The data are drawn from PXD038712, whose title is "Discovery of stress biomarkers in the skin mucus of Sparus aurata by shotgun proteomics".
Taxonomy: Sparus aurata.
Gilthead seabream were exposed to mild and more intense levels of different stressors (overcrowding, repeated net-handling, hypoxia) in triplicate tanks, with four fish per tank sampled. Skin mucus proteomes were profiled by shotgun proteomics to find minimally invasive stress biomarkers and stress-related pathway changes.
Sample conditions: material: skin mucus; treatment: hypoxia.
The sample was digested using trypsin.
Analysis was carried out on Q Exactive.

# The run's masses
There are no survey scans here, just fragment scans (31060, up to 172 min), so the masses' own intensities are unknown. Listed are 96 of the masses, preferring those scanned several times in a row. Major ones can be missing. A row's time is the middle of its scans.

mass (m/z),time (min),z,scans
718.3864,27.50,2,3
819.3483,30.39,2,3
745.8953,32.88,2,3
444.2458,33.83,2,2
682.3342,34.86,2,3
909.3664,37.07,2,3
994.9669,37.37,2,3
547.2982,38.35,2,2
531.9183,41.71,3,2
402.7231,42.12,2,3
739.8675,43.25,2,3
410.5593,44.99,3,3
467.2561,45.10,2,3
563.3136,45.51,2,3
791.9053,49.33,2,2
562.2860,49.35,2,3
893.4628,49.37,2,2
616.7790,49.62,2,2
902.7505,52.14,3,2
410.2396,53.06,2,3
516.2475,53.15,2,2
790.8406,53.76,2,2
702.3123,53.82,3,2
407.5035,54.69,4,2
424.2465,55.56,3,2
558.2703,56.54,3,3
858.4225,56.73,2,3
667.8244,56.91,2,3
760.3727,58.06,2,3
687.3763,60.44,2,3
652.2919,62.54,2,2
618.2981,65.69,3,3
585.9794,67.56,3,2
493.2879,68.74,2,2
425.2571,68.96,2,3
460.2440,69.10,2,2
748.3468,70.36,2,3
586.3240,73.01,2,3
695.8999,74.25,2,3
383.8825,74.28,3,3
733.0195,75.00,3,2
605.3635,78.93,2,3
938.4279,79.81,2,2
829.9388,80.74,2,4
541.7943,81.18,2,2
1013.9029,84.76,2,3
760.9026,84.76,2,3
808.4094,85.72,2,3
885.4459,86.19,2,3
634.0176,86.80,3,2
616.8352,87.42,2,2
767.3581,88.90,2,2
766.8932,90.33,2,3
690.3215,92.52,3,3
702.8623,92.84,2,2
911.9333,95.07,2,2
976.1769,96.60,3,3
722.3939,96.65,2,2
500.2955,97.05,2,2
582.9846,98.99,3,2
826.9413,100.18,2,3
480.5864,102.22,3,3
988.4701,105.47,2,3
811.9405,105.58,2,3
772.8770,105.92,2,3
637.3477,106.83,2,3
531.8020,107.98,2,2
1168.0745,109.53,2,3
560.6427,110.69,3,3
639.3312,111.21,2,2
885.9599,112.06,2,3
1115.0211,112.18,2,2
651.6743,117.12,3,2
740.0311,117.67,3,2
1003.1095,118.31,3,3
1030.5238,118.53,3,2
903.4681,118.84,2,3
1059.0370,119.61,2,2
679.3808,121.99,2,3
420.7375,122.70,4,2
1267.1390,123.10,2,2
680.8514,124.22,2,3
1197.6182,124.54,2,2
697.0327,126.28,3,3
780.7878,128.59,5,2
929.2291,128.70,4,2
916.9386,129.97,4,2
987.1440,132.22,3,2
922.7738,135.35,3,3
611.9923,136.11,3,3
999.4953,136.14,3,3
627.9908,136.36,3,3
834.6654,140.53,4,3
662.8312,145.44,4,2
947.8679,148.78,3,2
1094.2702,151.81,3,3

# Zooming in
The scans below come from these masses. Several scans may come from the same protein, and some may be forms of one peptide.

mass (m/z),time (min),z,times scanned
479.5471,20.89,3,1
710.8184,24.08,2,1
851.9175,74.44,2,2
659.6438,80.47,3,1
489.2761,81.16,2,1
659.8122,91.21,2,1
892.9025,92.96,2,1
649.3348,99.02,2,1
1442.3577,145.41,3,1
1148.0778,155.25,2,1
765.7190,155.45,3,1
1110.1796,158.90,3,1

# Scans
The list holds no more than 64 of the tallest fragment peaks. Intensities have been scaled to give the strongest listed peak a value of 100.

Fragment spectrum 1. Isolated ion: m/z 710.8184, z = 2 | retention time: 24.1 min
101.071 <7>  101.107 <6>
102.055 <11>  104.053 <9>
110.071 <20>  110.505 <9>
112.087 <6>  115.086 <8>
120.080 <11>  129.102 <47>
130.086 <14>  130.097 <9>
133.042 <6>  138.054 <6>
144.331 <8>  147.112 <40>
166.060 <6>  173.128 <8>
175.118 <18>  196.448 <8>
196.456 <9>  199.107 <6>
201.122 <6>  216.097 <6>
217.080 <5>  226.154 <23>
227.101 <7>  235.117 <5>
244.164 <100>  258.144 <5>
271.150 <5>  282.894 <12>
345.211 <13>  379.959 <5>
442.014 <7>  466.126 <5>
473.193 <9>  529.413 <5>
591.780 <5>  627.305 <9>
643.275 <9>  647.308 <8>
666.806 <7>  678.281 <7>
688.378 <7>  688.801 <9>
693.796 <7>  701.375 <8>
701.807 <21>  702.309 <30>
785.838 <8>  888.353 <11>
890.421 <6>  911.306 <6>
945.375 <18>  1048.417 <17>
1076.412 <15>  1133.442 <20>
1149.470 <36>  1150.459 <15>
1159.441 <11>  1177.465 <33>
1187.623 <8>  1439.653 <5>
Marked peaks: [(147.112, "y1"), (244.164, "y2"), (345.211, "y3"), (647.308, "y6"), (271.150, "b2"), (643.275, "b5"), (888.353, "b7"), (945.375, "b8"), (473.193, "b8²⁺"), (1076.412, "b9"), (1177.465, "b10"), (129.102, "y1-H2O"), (130.086, "y1-NH3"), (226.154, "y2-H2O"), (1048.417, "a9"), (1149.470, "a10"), (701.807, "precursor-H2O²⁺"), (199.107, "internal TP"), (101.107, "Imm-K"), (102.055, "Imm-E"), (104.053, "Imm-M"), (112.087, "Imm-R-NH3"), (702.309, "precursor-H2O²⁺+i")]
Candidate: NRENEMNGMTPK (confidence 99%)
From: Signal transducer and activator of transcription (STAT1, A0A671XHP9)

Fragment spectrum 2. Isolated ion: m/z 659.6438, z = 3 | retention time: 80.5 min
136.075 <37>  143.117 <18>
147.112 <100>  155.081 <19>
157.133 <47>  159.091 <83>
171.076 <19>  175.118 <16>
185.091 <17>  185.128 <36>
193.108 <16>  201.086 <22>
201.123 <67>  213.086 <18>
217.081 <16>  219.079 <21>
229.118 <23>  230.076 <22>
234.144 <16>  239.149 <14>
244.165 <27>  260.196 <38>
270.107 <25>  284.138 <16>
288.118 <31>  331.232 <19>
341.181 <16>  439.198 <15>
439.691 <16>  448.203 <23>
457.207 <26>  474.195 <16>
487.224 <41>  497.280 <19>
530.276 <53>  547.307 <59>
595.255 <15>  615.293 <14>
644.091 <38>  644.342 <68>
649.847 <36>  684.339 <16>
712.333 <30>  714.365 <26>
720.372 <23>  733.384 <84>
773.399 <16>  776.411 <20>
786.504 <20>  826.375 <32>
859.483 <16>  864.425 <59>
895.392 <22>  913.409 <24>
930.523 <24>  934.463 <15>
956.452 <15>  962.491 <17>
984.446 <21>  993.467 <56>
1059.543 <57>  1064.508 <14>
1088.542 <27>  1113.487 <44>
Marked peaks: [(147.112, "y1"), (260.196, "y2"), (331.232, "y3"), (547.307, "y5"), (733.384, "y6"), (864.425, "y7"), (993.467, "y8"), (1064.508, "y9"), (230.076, "b2"), (487.224, "b4"), (712.333, "b7"), (826.375, "b8"), (913.409, "b9"), (457.207, "b9²⁺"), (984.446, "b10"), (1113.487, "b11"), (530.276, "y5-NH3"), (895.392, "b9-H2O"), (448.203, "b9-H2O²⁺"), (684.339, "a7"), (956.452, "a10"), (155.081, "internal PG"), (157.133, "internal AI-CO"), (185.128, "internal AI"), (201.086, "internal AE"), (217.081, "internal SE"), (270.107, "internal SAE-H2O"), (288.118, "internal SAE"), (474.195, "internal WSEA"), (159.091, "Imm-W")]
Candidate: DNTRPGANSAEMWSEAIK (confidence 99%)
From: ATP-dependent RNA helicase (DDX1, A0A671WIC3)

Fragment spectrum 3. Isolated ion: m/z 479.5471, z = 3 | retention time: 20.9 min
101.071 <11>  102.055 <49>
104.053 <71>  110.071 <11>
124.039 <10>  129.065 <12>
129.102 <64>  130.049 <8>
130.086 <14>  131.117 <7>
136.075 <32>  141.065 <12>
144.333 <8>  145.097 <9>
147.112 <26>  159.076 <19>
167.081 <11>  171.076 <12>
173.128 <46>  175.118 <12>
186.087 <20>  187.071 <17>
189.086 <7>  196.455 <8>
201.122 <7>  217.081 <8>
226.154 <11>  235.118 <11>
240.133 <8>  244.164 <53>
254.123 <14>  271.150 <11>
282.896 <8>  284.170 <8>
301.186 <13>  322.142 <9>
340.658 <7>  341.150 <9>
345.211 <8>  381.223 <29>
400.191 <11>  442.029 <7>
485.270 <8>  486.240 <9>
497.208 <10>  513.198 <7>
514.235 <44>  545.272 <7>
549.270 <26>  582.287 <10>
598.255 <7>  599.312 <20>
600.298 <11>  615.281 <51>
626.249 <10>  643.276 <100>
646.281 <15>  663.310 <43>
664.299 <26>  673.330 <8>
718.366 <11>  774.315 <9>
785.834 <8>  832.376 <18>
Compared with scan 1, the neutral mass is about 16.00 Da heavier. Shared peaks include scan 1's b2, b5, y1, y2 and y3. Shifted by that mass: that scan's y6 to 663.310.
Marked peaks: [(147.112, "y1"), (244.164, "y2"), (345.211, "y3"), (549.270, "y5"), (663.310, "y6"), (271.150, "b2"), (400.191, "b3"), (514.235, "b4"), (643.276, "b5"), (322.142, "b5²⁺"), (774.315, "b6"), (129.102, "y1-H2O"), (130.086, "y1-NH3"), (226.154, "y2-H2O"), (485.270, "y5-CH4SO"), (599.312, "y6-CH4SO"), (646.281, "y6-NH3"), (254.123, "b2-NH3"), (497.208, "b4-NH3"), (626.249, "b5-NH3"), (486.240, "a4"), (615.281, "a5"), (102.055, "Imm-E"), (104.053, "Imm-M")]
Candidate: NRENEMNGM(ox)TPK (confidence 99%)
From: Signal transducer and activator of transcription (STAT1, A0A671XHP9)

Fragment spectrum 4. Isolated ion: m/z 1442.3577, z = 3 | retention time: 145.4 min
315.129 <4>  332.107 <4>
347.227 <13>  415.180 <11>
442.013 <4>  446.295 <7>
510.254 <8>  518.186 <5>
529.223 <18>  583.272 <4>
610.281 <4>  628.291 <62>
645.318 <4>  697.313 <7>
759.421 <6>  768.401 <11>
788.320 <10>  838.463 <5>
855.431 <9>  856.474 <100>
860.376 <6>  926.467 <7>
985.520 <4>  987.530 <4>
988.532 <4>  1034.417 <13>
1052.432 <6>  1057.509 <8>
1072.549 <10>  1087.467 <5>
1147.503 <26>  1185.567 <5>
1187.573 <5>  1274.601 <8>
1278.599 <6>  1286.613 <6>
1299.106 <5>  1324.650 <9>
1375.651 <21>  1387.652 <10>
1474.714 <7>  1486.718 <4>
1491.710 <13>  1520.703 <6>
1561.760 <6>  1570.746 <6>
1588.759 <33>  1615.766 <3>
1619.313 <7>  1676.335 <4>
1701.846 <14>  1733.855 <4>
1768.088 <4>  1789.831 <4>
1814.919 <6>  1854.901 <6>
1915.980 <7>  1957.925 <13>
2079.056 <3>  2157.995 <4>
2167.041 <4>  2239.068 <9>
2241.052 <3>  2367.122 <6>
Marked peaks: no assignments
Candidate: no reliable match

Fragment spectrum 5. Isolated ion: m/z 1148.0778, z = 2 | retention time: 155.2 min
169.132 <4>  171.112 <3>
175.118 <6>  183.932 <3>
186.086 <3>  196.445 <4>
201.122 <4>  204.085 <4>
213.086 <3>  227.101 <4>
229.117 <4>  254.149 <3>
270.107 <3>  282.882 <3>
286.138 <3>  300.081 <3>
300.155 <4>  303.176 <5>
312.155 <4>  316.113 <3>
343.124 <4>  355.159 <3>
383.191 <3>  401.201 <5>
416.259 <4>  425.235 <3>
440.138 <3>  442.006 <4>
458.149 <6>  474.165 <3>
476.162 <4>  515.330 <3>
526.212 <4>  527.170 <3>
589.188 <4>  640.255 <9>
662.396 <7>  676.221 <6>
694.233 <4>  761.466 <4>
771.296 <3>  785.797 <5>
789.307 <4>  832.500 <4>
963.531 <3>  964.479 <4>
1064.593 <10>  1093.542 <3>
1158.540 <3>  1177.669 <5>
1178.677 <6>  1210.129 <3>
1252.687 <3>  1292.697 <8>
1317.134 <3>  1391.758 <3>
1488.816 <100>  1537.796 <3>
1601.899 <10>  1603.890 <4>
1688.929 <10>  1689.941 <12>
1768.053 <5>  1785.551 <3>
Marked peaks: [(175.118, "y1"), (303.176, "y3"), (416.259, "y4"), (515.330, "y5"), (662.396, "y6"), (761.466, "y7"), (832.500, "y8"), (963.531, "y9"), (1064.593, "y10"), (1177.669, "y11"), (1292.697, "y12"), (1391.758, "y13"), (1488.816, "y14"), (1601.899, "y15"), (1688.929, "y16"), (476.162, "b5"), (694.233, "b7"), (300.081, "b3-H2O"), (458.149, "b5-H2O"), (589.188, "b6-H2O"), (676.221, "b7-H2O"), (789.307, "b8-H2O"), (171.112, "internal AV"), (201.122, "internal SL"), (229.117, "internal DI"), (312.155, "internal PVD"), (425.235, "internal LPVD"), (1178.677, "y11+i"), (1689.941, "y16+i")]
Candidate: DSDGTMSLPVDITMAVFVIGAR (confidence 90%)
From: Aminopeptidase (ERAP1, A0A671WWM2)

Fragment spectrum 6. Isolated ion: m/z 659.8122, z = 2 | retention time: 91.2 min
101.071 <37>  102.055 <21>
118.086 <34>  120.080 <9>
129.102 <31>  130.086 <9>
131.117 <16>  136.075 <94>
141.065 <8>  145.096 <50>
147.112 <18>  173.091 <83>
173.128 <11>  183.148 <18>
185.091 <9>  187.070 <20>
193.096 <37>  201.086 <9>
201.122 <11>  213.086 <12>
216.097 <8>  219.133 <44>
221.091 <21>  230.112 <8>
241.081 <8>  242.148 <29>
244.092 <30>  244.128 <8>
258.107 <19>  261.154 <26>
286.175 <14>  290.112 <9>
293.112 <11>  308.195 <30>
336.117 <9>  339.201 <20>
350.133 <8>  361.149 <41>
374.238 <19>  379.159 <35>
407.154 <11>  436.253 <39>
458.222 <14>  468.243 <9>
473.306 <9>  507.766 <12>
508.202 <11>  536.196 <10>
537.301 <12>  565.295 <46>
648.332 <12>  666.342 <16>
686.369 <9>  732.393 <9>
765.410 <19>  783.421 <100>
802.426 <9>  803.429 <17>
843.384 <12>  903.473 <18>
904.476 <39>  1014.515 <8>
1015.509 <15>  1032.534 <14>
Marked peaks: [(118.086, "y1"), (219.133, "y2"), (686.369, "y6"), (783.421, "y7"), (187.070, "b2"), (244.092, "b3"), (407.154, "b4"), (536.196, "b5"), (843.384, "b8"), (201.122, "y2-H2O"), (458.222, "y4-H2O"), (765.410, "y7-H2O"), (216.097, "a3"), (379.159, "a4"), (508.202, "a5"), (308.195, "internal PPI"), (336.117, "internal DGY"), (339.201, "internal PIQ"), (350.133, "internal GYE"), (436.253, "internal PPIQ"), (468.243, "internal PIQE"), (565.295, "internal PPIQE"), (666.342, "internal PPIQET"), (101.071, "Imm-Q"), (102.055, "Imm-E"), (136.075, "Imm-Y")]
Candidate: ADGYEPPIQETV (confidence 99%)
From: Small ribosomal subunit protein eS1 (RPS3A, A0A671TUS6)

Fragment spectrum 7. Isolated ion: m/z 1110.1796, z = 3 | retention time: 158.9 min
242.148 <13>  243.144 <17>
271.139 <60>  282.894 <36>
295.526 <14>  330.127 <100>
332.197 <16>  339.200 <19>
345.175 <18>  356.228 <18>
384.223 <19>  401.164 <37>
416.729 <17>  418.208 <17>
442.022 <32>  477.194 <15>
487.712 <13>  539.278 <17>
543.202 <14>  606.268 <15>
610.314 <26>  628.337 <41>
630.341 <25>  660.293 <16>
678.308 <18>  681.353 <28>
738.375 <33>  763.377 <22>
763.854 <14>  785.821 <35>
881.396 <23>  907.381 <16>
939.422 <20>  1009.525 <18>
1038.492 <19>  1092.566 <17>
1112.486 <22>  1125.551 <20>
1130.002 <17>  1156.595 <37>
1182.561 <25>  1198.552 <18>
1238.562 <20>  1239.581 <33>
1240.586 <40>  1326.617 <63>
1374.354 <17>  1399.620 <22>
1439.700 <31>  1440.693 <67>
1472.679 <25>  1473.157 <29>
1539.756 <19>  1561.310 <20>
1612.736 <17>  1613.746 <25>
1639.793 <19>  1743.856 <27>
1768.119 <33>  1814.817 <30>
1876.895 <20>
Marked peaks: [(539.278, "y5"), (610.314, "y6"), (681.353, "y7"), (738.375, "y8"), (1009.525, "y11"), (1156.595, "y12"), (628.337, "y13²⁺"), (1743.856, "y19"), (330.127, "b3"), (401.164, "b4"), (242.148, "internal ALG"), (477.194, "internal PEYS")]
Candidate: (ac)-SAEAPEYSPFFAVM(ox)GASAAMVFSALGAAYGTAK (confidence 65%); or (ac)-SAEAPEYSPFFAVMGASAAM(ox)VFSALGAAYGTAK (confidence 25%)
From: V-type proton ATPase proteolipid subunit (ATP6V0C, A0A671WJV5)

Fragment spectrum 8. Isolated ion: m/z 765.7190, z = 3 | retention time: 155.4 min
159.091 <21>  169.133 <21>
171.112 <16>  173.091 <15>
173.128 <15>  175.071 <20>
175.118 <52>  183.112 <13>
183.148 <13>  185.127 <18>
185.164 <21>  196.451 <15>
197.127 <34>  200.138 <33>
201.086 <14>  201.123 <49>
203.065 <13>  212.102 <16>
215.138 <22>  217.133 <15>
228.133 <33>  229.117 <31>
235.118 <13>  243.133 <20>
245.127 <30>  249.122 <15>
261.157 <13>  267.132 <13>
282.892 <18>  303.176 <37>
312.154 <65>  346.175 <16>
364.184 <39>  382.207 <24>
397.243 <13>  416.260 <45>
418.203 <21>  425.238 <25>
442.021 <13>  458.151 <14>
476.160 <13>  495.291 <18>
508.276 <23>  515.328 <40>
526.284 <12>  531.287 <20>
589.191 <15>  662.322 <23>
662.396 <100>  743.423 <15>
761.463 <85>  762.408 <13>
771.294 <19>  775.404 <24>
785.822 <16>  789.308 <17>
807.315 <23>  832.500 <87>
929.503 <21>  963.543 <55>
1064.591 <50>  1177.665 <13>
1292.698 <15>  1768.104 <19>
The same neutral mass as scan 5, in a different charge state and at about the same time. The peaks in common include scan 5's y5, y6, y7, y8, y9, y10, y11 and y12.
Marked peaks: [(175.118, "y1"), (303.176, "y3"), (416.260, "y4"), (515.328, "y5"), (662.396, "y6"), (761.463, "y7"), (832.500, "y8"), (963.543, "y9"), (1064.591, "y10"), (1177.665, "y11"), (1292.698, "y12"), (203.065, "b2"), (476.160, "b5"), (807.315, "b8"), (458.151, "b5-H2O"), (589.191, "b6-H2O"), (789.308, "b8-H2O"), (175.071, "a2"), (169.133, "internal PV-CO"), (171.112, "internal AV"), (173.128, "internal SL-CO"), (183.112, "internal SL-H2O"), (197.127, "internal PV"), (201.123, "internal SL"), (215.138, "internal IT"), (229.117, "internal DI"), (312.154, "internal PVD"), (397.243, "internal SLPV"), (425.238, "internal LPVD"), (526.284, "internal PVDIT")]
Candidate: DSDGTMSLPVDITMAVFVIGAR (confidence 99%)
From: Aminopeptidase (ERAP1, A0A671WWM2)

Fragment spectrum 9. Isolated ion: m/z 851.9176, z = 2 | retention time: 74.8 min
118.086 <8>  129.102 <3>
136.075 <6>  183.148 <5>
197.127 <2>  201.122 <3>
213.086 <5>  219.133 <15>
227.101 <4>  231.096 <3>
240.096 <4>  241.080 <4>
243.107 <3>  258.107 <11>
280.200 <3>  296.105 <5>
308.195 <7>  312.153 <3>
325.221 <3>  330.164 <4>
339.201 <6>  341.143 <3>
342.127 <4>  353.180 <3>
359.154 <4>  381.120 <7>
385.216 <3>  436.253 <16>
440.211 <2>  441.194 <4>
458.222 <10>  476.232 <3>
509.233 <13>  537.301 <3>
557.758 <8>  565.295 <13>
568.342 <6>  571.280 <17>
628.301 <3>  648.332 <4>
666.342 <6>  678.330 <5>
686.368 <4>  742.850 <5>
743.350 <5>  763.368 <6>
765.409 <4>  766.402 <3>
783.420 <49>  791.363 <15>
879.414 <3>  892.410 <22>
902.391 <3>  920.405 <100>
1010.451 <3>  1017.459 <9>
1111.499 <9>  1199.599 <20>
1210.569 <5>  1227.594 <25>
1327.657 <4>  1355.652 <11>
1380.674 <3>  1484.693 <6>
Relative to scan 6, this peptide measures about 384.21 Da heavier. Recurring here: scan 6's y1, y2, y6 and y7. Moved by the same mass: scan 6's b2 to 571.280 (b5 here), b3 to 628.301 (b6 here), b4 to 791.363 (b7 here), b5 to 920.405 (b8 here), b8 to 1227.594 (b11 here).
Marked peaks: [(118.086, "y1"), (219.133, "y2"), (476.232, "y4"), (686.368, "y6"), (783.420, "y7"), (385.216, "b3"), (571.280, "b5"), (628.301, "b6"), (791.363, "b7"), (920.405, "b8"), (1017.459, "b9"), (509.233, "b9²⁺"), (557.758, "b10²⁺"), (1227.594, "b11"), (1355.652, "b12"), (678.330, "b12²⁺"), (1484.693, "b13"), (742.850, "b13²⁺"), (330.164, "y3-H2O"), (458.222, "y4-H2O"), (765.409, "y7-H2O"), (902.391, "b8-H2O"), (1210.569, "b11-NH3"), (201.122, "a2"), (763.368, "a7"), (892.410, "a8"), (1199.599, "a11"), (1327.657, "a12"), (213.086, "internal ET-H2O"), (227.101, "internal EP"), (231.096, "internal ET"), (240.096, "internal QE-H2O"), (258.107, "internal QE"), (308.195, "internal PPI"), (339.201, "internal PIQ"), (341.143, "internal QET-H2O"), (359.154, "internal QET"), (436.253, "internal PPIQ"), (565.295, "internal PPIQE"), (666.342, "internal PPIQET"), (136.075, "Imm-Y"), (743.350, "b13²⁺+i")]
Candidate: VERADGYEPPIQETV (confidence 99%)
From: Small ribosomal subunit protein eS1 (RPS3A, A0A671TUS6)

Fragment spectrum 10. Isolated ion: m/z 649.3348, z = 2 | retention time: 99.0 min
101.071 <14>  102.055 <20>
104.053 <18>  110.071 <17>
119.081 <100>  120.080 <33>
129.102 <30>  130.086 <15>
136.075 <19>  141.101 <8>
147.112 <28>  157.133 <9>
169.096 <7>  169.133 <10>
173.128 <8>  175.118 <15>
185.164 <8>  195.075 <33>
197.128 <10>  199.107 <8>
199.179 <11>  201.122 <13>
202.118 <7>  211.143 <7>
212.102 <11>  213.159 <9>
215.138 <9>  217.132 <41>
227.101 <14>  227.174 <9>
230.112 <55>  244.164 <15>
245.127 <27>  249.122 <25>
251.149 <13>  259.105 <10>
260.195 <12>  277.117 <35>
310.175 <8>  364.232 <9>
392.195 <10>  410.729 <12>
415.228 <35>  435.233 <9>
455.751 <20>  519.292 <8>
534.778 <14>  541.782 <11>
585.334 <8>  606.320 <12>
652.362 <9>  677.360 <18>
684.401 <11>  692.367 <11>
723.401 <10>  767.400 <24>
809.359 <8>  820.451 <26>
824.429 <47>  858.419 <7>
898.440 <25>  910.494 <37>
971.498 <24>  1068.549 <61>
Marked peaks: [(147.112, "y1"), (260.195, "y2"), (519.292, "y4"), (606.320, "y5"), (677.360, "y6"), (824.429, "y7"), (971.498, "y8"), (1068.549, "y9"), (534.778, "y9²⁺"), (230.112, "b2"), (129.102, "y1-H2O"), (130.086, "y1-NH3"), (212.102, "b2-H2O"), (202.118, "a2"), (392.195, "internal PFF"), (101.071, "Imm-Q"), (120.080, "Imm-F")]
Candidate: TQPFFASC(cam)VLK (confidence 99%)
From: ATP-dependent RNA helicase (DDX1, A0A671WIC3)

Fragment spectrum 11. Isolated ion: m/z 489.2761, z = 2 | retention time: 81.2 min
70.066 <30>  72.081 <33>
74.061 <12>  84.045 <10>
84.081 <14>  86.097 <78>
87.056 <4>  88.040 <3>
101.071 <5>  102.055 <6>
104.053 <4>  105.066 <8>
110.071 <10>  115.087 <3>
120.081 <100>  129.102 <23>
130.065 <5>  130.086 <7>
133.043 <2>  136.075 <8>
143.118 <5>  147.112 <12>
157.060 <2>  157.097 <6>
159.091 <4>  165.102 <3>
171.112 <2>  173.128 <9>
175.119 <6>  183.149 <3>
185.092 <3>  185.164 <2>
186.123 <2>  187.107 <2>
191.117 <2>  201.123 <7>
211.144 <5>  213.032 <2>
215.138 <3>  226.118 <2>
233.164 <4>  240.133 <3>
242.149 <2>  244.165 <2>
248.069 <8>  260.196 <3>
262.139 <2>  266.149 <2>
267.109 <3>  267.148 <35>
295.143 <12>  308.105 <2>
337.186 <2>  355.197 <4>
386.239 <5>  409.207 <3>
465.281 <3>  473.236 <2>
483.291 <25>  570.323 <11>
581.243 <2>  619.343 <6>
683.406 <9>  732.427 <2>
Marked peaks: [(147.112, "y1"), (386.239, "y4"), (483.291, "y5"), (242.149, "y5²⁺"), (570.323, "y6"), (683.406, "y7"), (295.143, "b2"), (129.102, "y1-H2O"), (130.086, "y1-NH3"), (201.123, "y2-NH3"), (267.148, "a2"), (157.097, "internal SP-CO"), (185.092, "internal SP"), (240.133, "internal PAA"), (266.149, "internal PPA"), (337.186, "internal PPAA"), (70.066, "Imm-P"), (84.081, "Imm-K-NH3"), (86.097, "Imm-L/I"), (120.081, "Imm-F")]
Candidate: FFLSPPAAK (confidence 99%)
From: Signal transducer and activator of transcription (STAT1, A0A671XHP9)

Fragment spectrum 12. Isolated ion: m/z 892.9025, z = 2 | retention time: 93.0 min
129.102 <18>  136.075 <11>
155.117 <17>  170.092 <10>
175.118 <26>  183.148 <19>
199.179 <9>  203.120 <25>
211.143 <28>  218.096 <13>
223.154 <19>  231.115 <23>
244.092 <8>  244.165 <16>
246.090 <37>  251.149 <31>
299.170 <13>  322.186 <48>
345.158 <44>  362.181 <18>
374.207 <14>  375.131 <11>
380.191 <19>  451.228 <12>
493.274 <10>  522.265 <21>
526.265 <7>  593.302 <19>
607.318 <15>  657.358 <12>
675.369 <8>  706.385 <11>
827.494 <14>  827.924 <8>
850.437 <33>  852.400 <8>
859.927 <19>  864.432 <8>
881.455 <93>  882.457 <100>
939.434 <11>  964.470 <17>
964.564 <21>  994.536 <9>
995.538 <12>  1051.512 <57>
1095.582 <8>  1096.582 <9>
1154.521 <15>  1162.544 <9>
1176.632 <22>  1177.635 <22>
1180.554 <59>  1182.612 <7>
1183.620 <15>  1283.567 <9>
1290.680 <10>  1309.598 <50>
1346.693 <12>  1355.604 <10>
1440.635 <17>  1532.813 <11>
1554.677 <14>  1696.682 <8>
Marked peaks: [(175.118, "y1"), (322.186, "y2"), (451.228, "y3"), (522.265, "y4"), (593.302, "y5"), (706.385, "y6"), (850.437, "y8"), (1051.512, "y10"), (526.265, "y10²⁺"), (1180.554, "y11"), (1309.598, "y12"), (1440.635, "y13"), (1554.677, "y14"), (231.115, "b2"), (345.158, "b3"), (1162.544, "y11-H2O"), (203.120, "a2"), (375.131, "internal NME")]
Candidate: VMNMEESNGSLAAEFR (confidence 99%)
From: Signal transducer and activator of transcription (STAT1, A0A671XHP9)

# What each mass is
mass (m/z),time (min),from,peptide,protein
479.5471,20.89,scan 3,NRENEMNGM(ox)TPK,STAT1
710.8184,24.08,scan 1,NRENEMNGMTPK,STAT1
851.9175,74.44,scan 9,VERADGYEPPIQETV,RPS3A
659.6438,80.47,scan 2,DNTRPGANSAEMWSEAIK,DDX1
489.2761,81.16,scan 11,FFLSPPAAK,STAT1
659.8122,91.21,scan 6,ADGYEPPIQETV,RPS3A
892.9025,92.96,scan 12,VMNMEESNGSLAAEFR,STAT1
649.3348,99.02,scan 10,TQPFFASC(cam)VLK,DDX1
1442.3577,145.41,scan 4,unknown,-
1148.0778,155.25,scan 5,DSDGTMSLPVDITMAVFVIGAR,ERAP1
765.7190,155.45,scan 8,DSDGTMSLPVDITMAVFVIGAR,ERAP1
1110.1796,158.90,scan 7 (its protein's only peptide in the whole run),(ac)-SAEAPEYSPFFAVM(ox)GASAAMVFSALGAAYGTAK (site uncertain),ATP6V0C (rests on one peptide)

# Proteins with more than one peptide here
- Scans 1, 3, 11 and 12: 3 peptides of Signal transducer and activator of transcription (STAT1, A0A671XHP9). These scans cover residues 177-188, 384-399 and 482-490 of its 763 residues.
- Scans 2 and 10: 2 peptides of ATP-dependent RNA helicase (DDX1, A0A671WIC3). These scans cover residues 224-234 and 473-490 of its 740 residues.
- Scans 6 and 9: 2 peptides of Small ribosomal subunit protein eS1 (RPS3A, A0A671TUS6). These scans cover residues 252-266 of its 266 residues.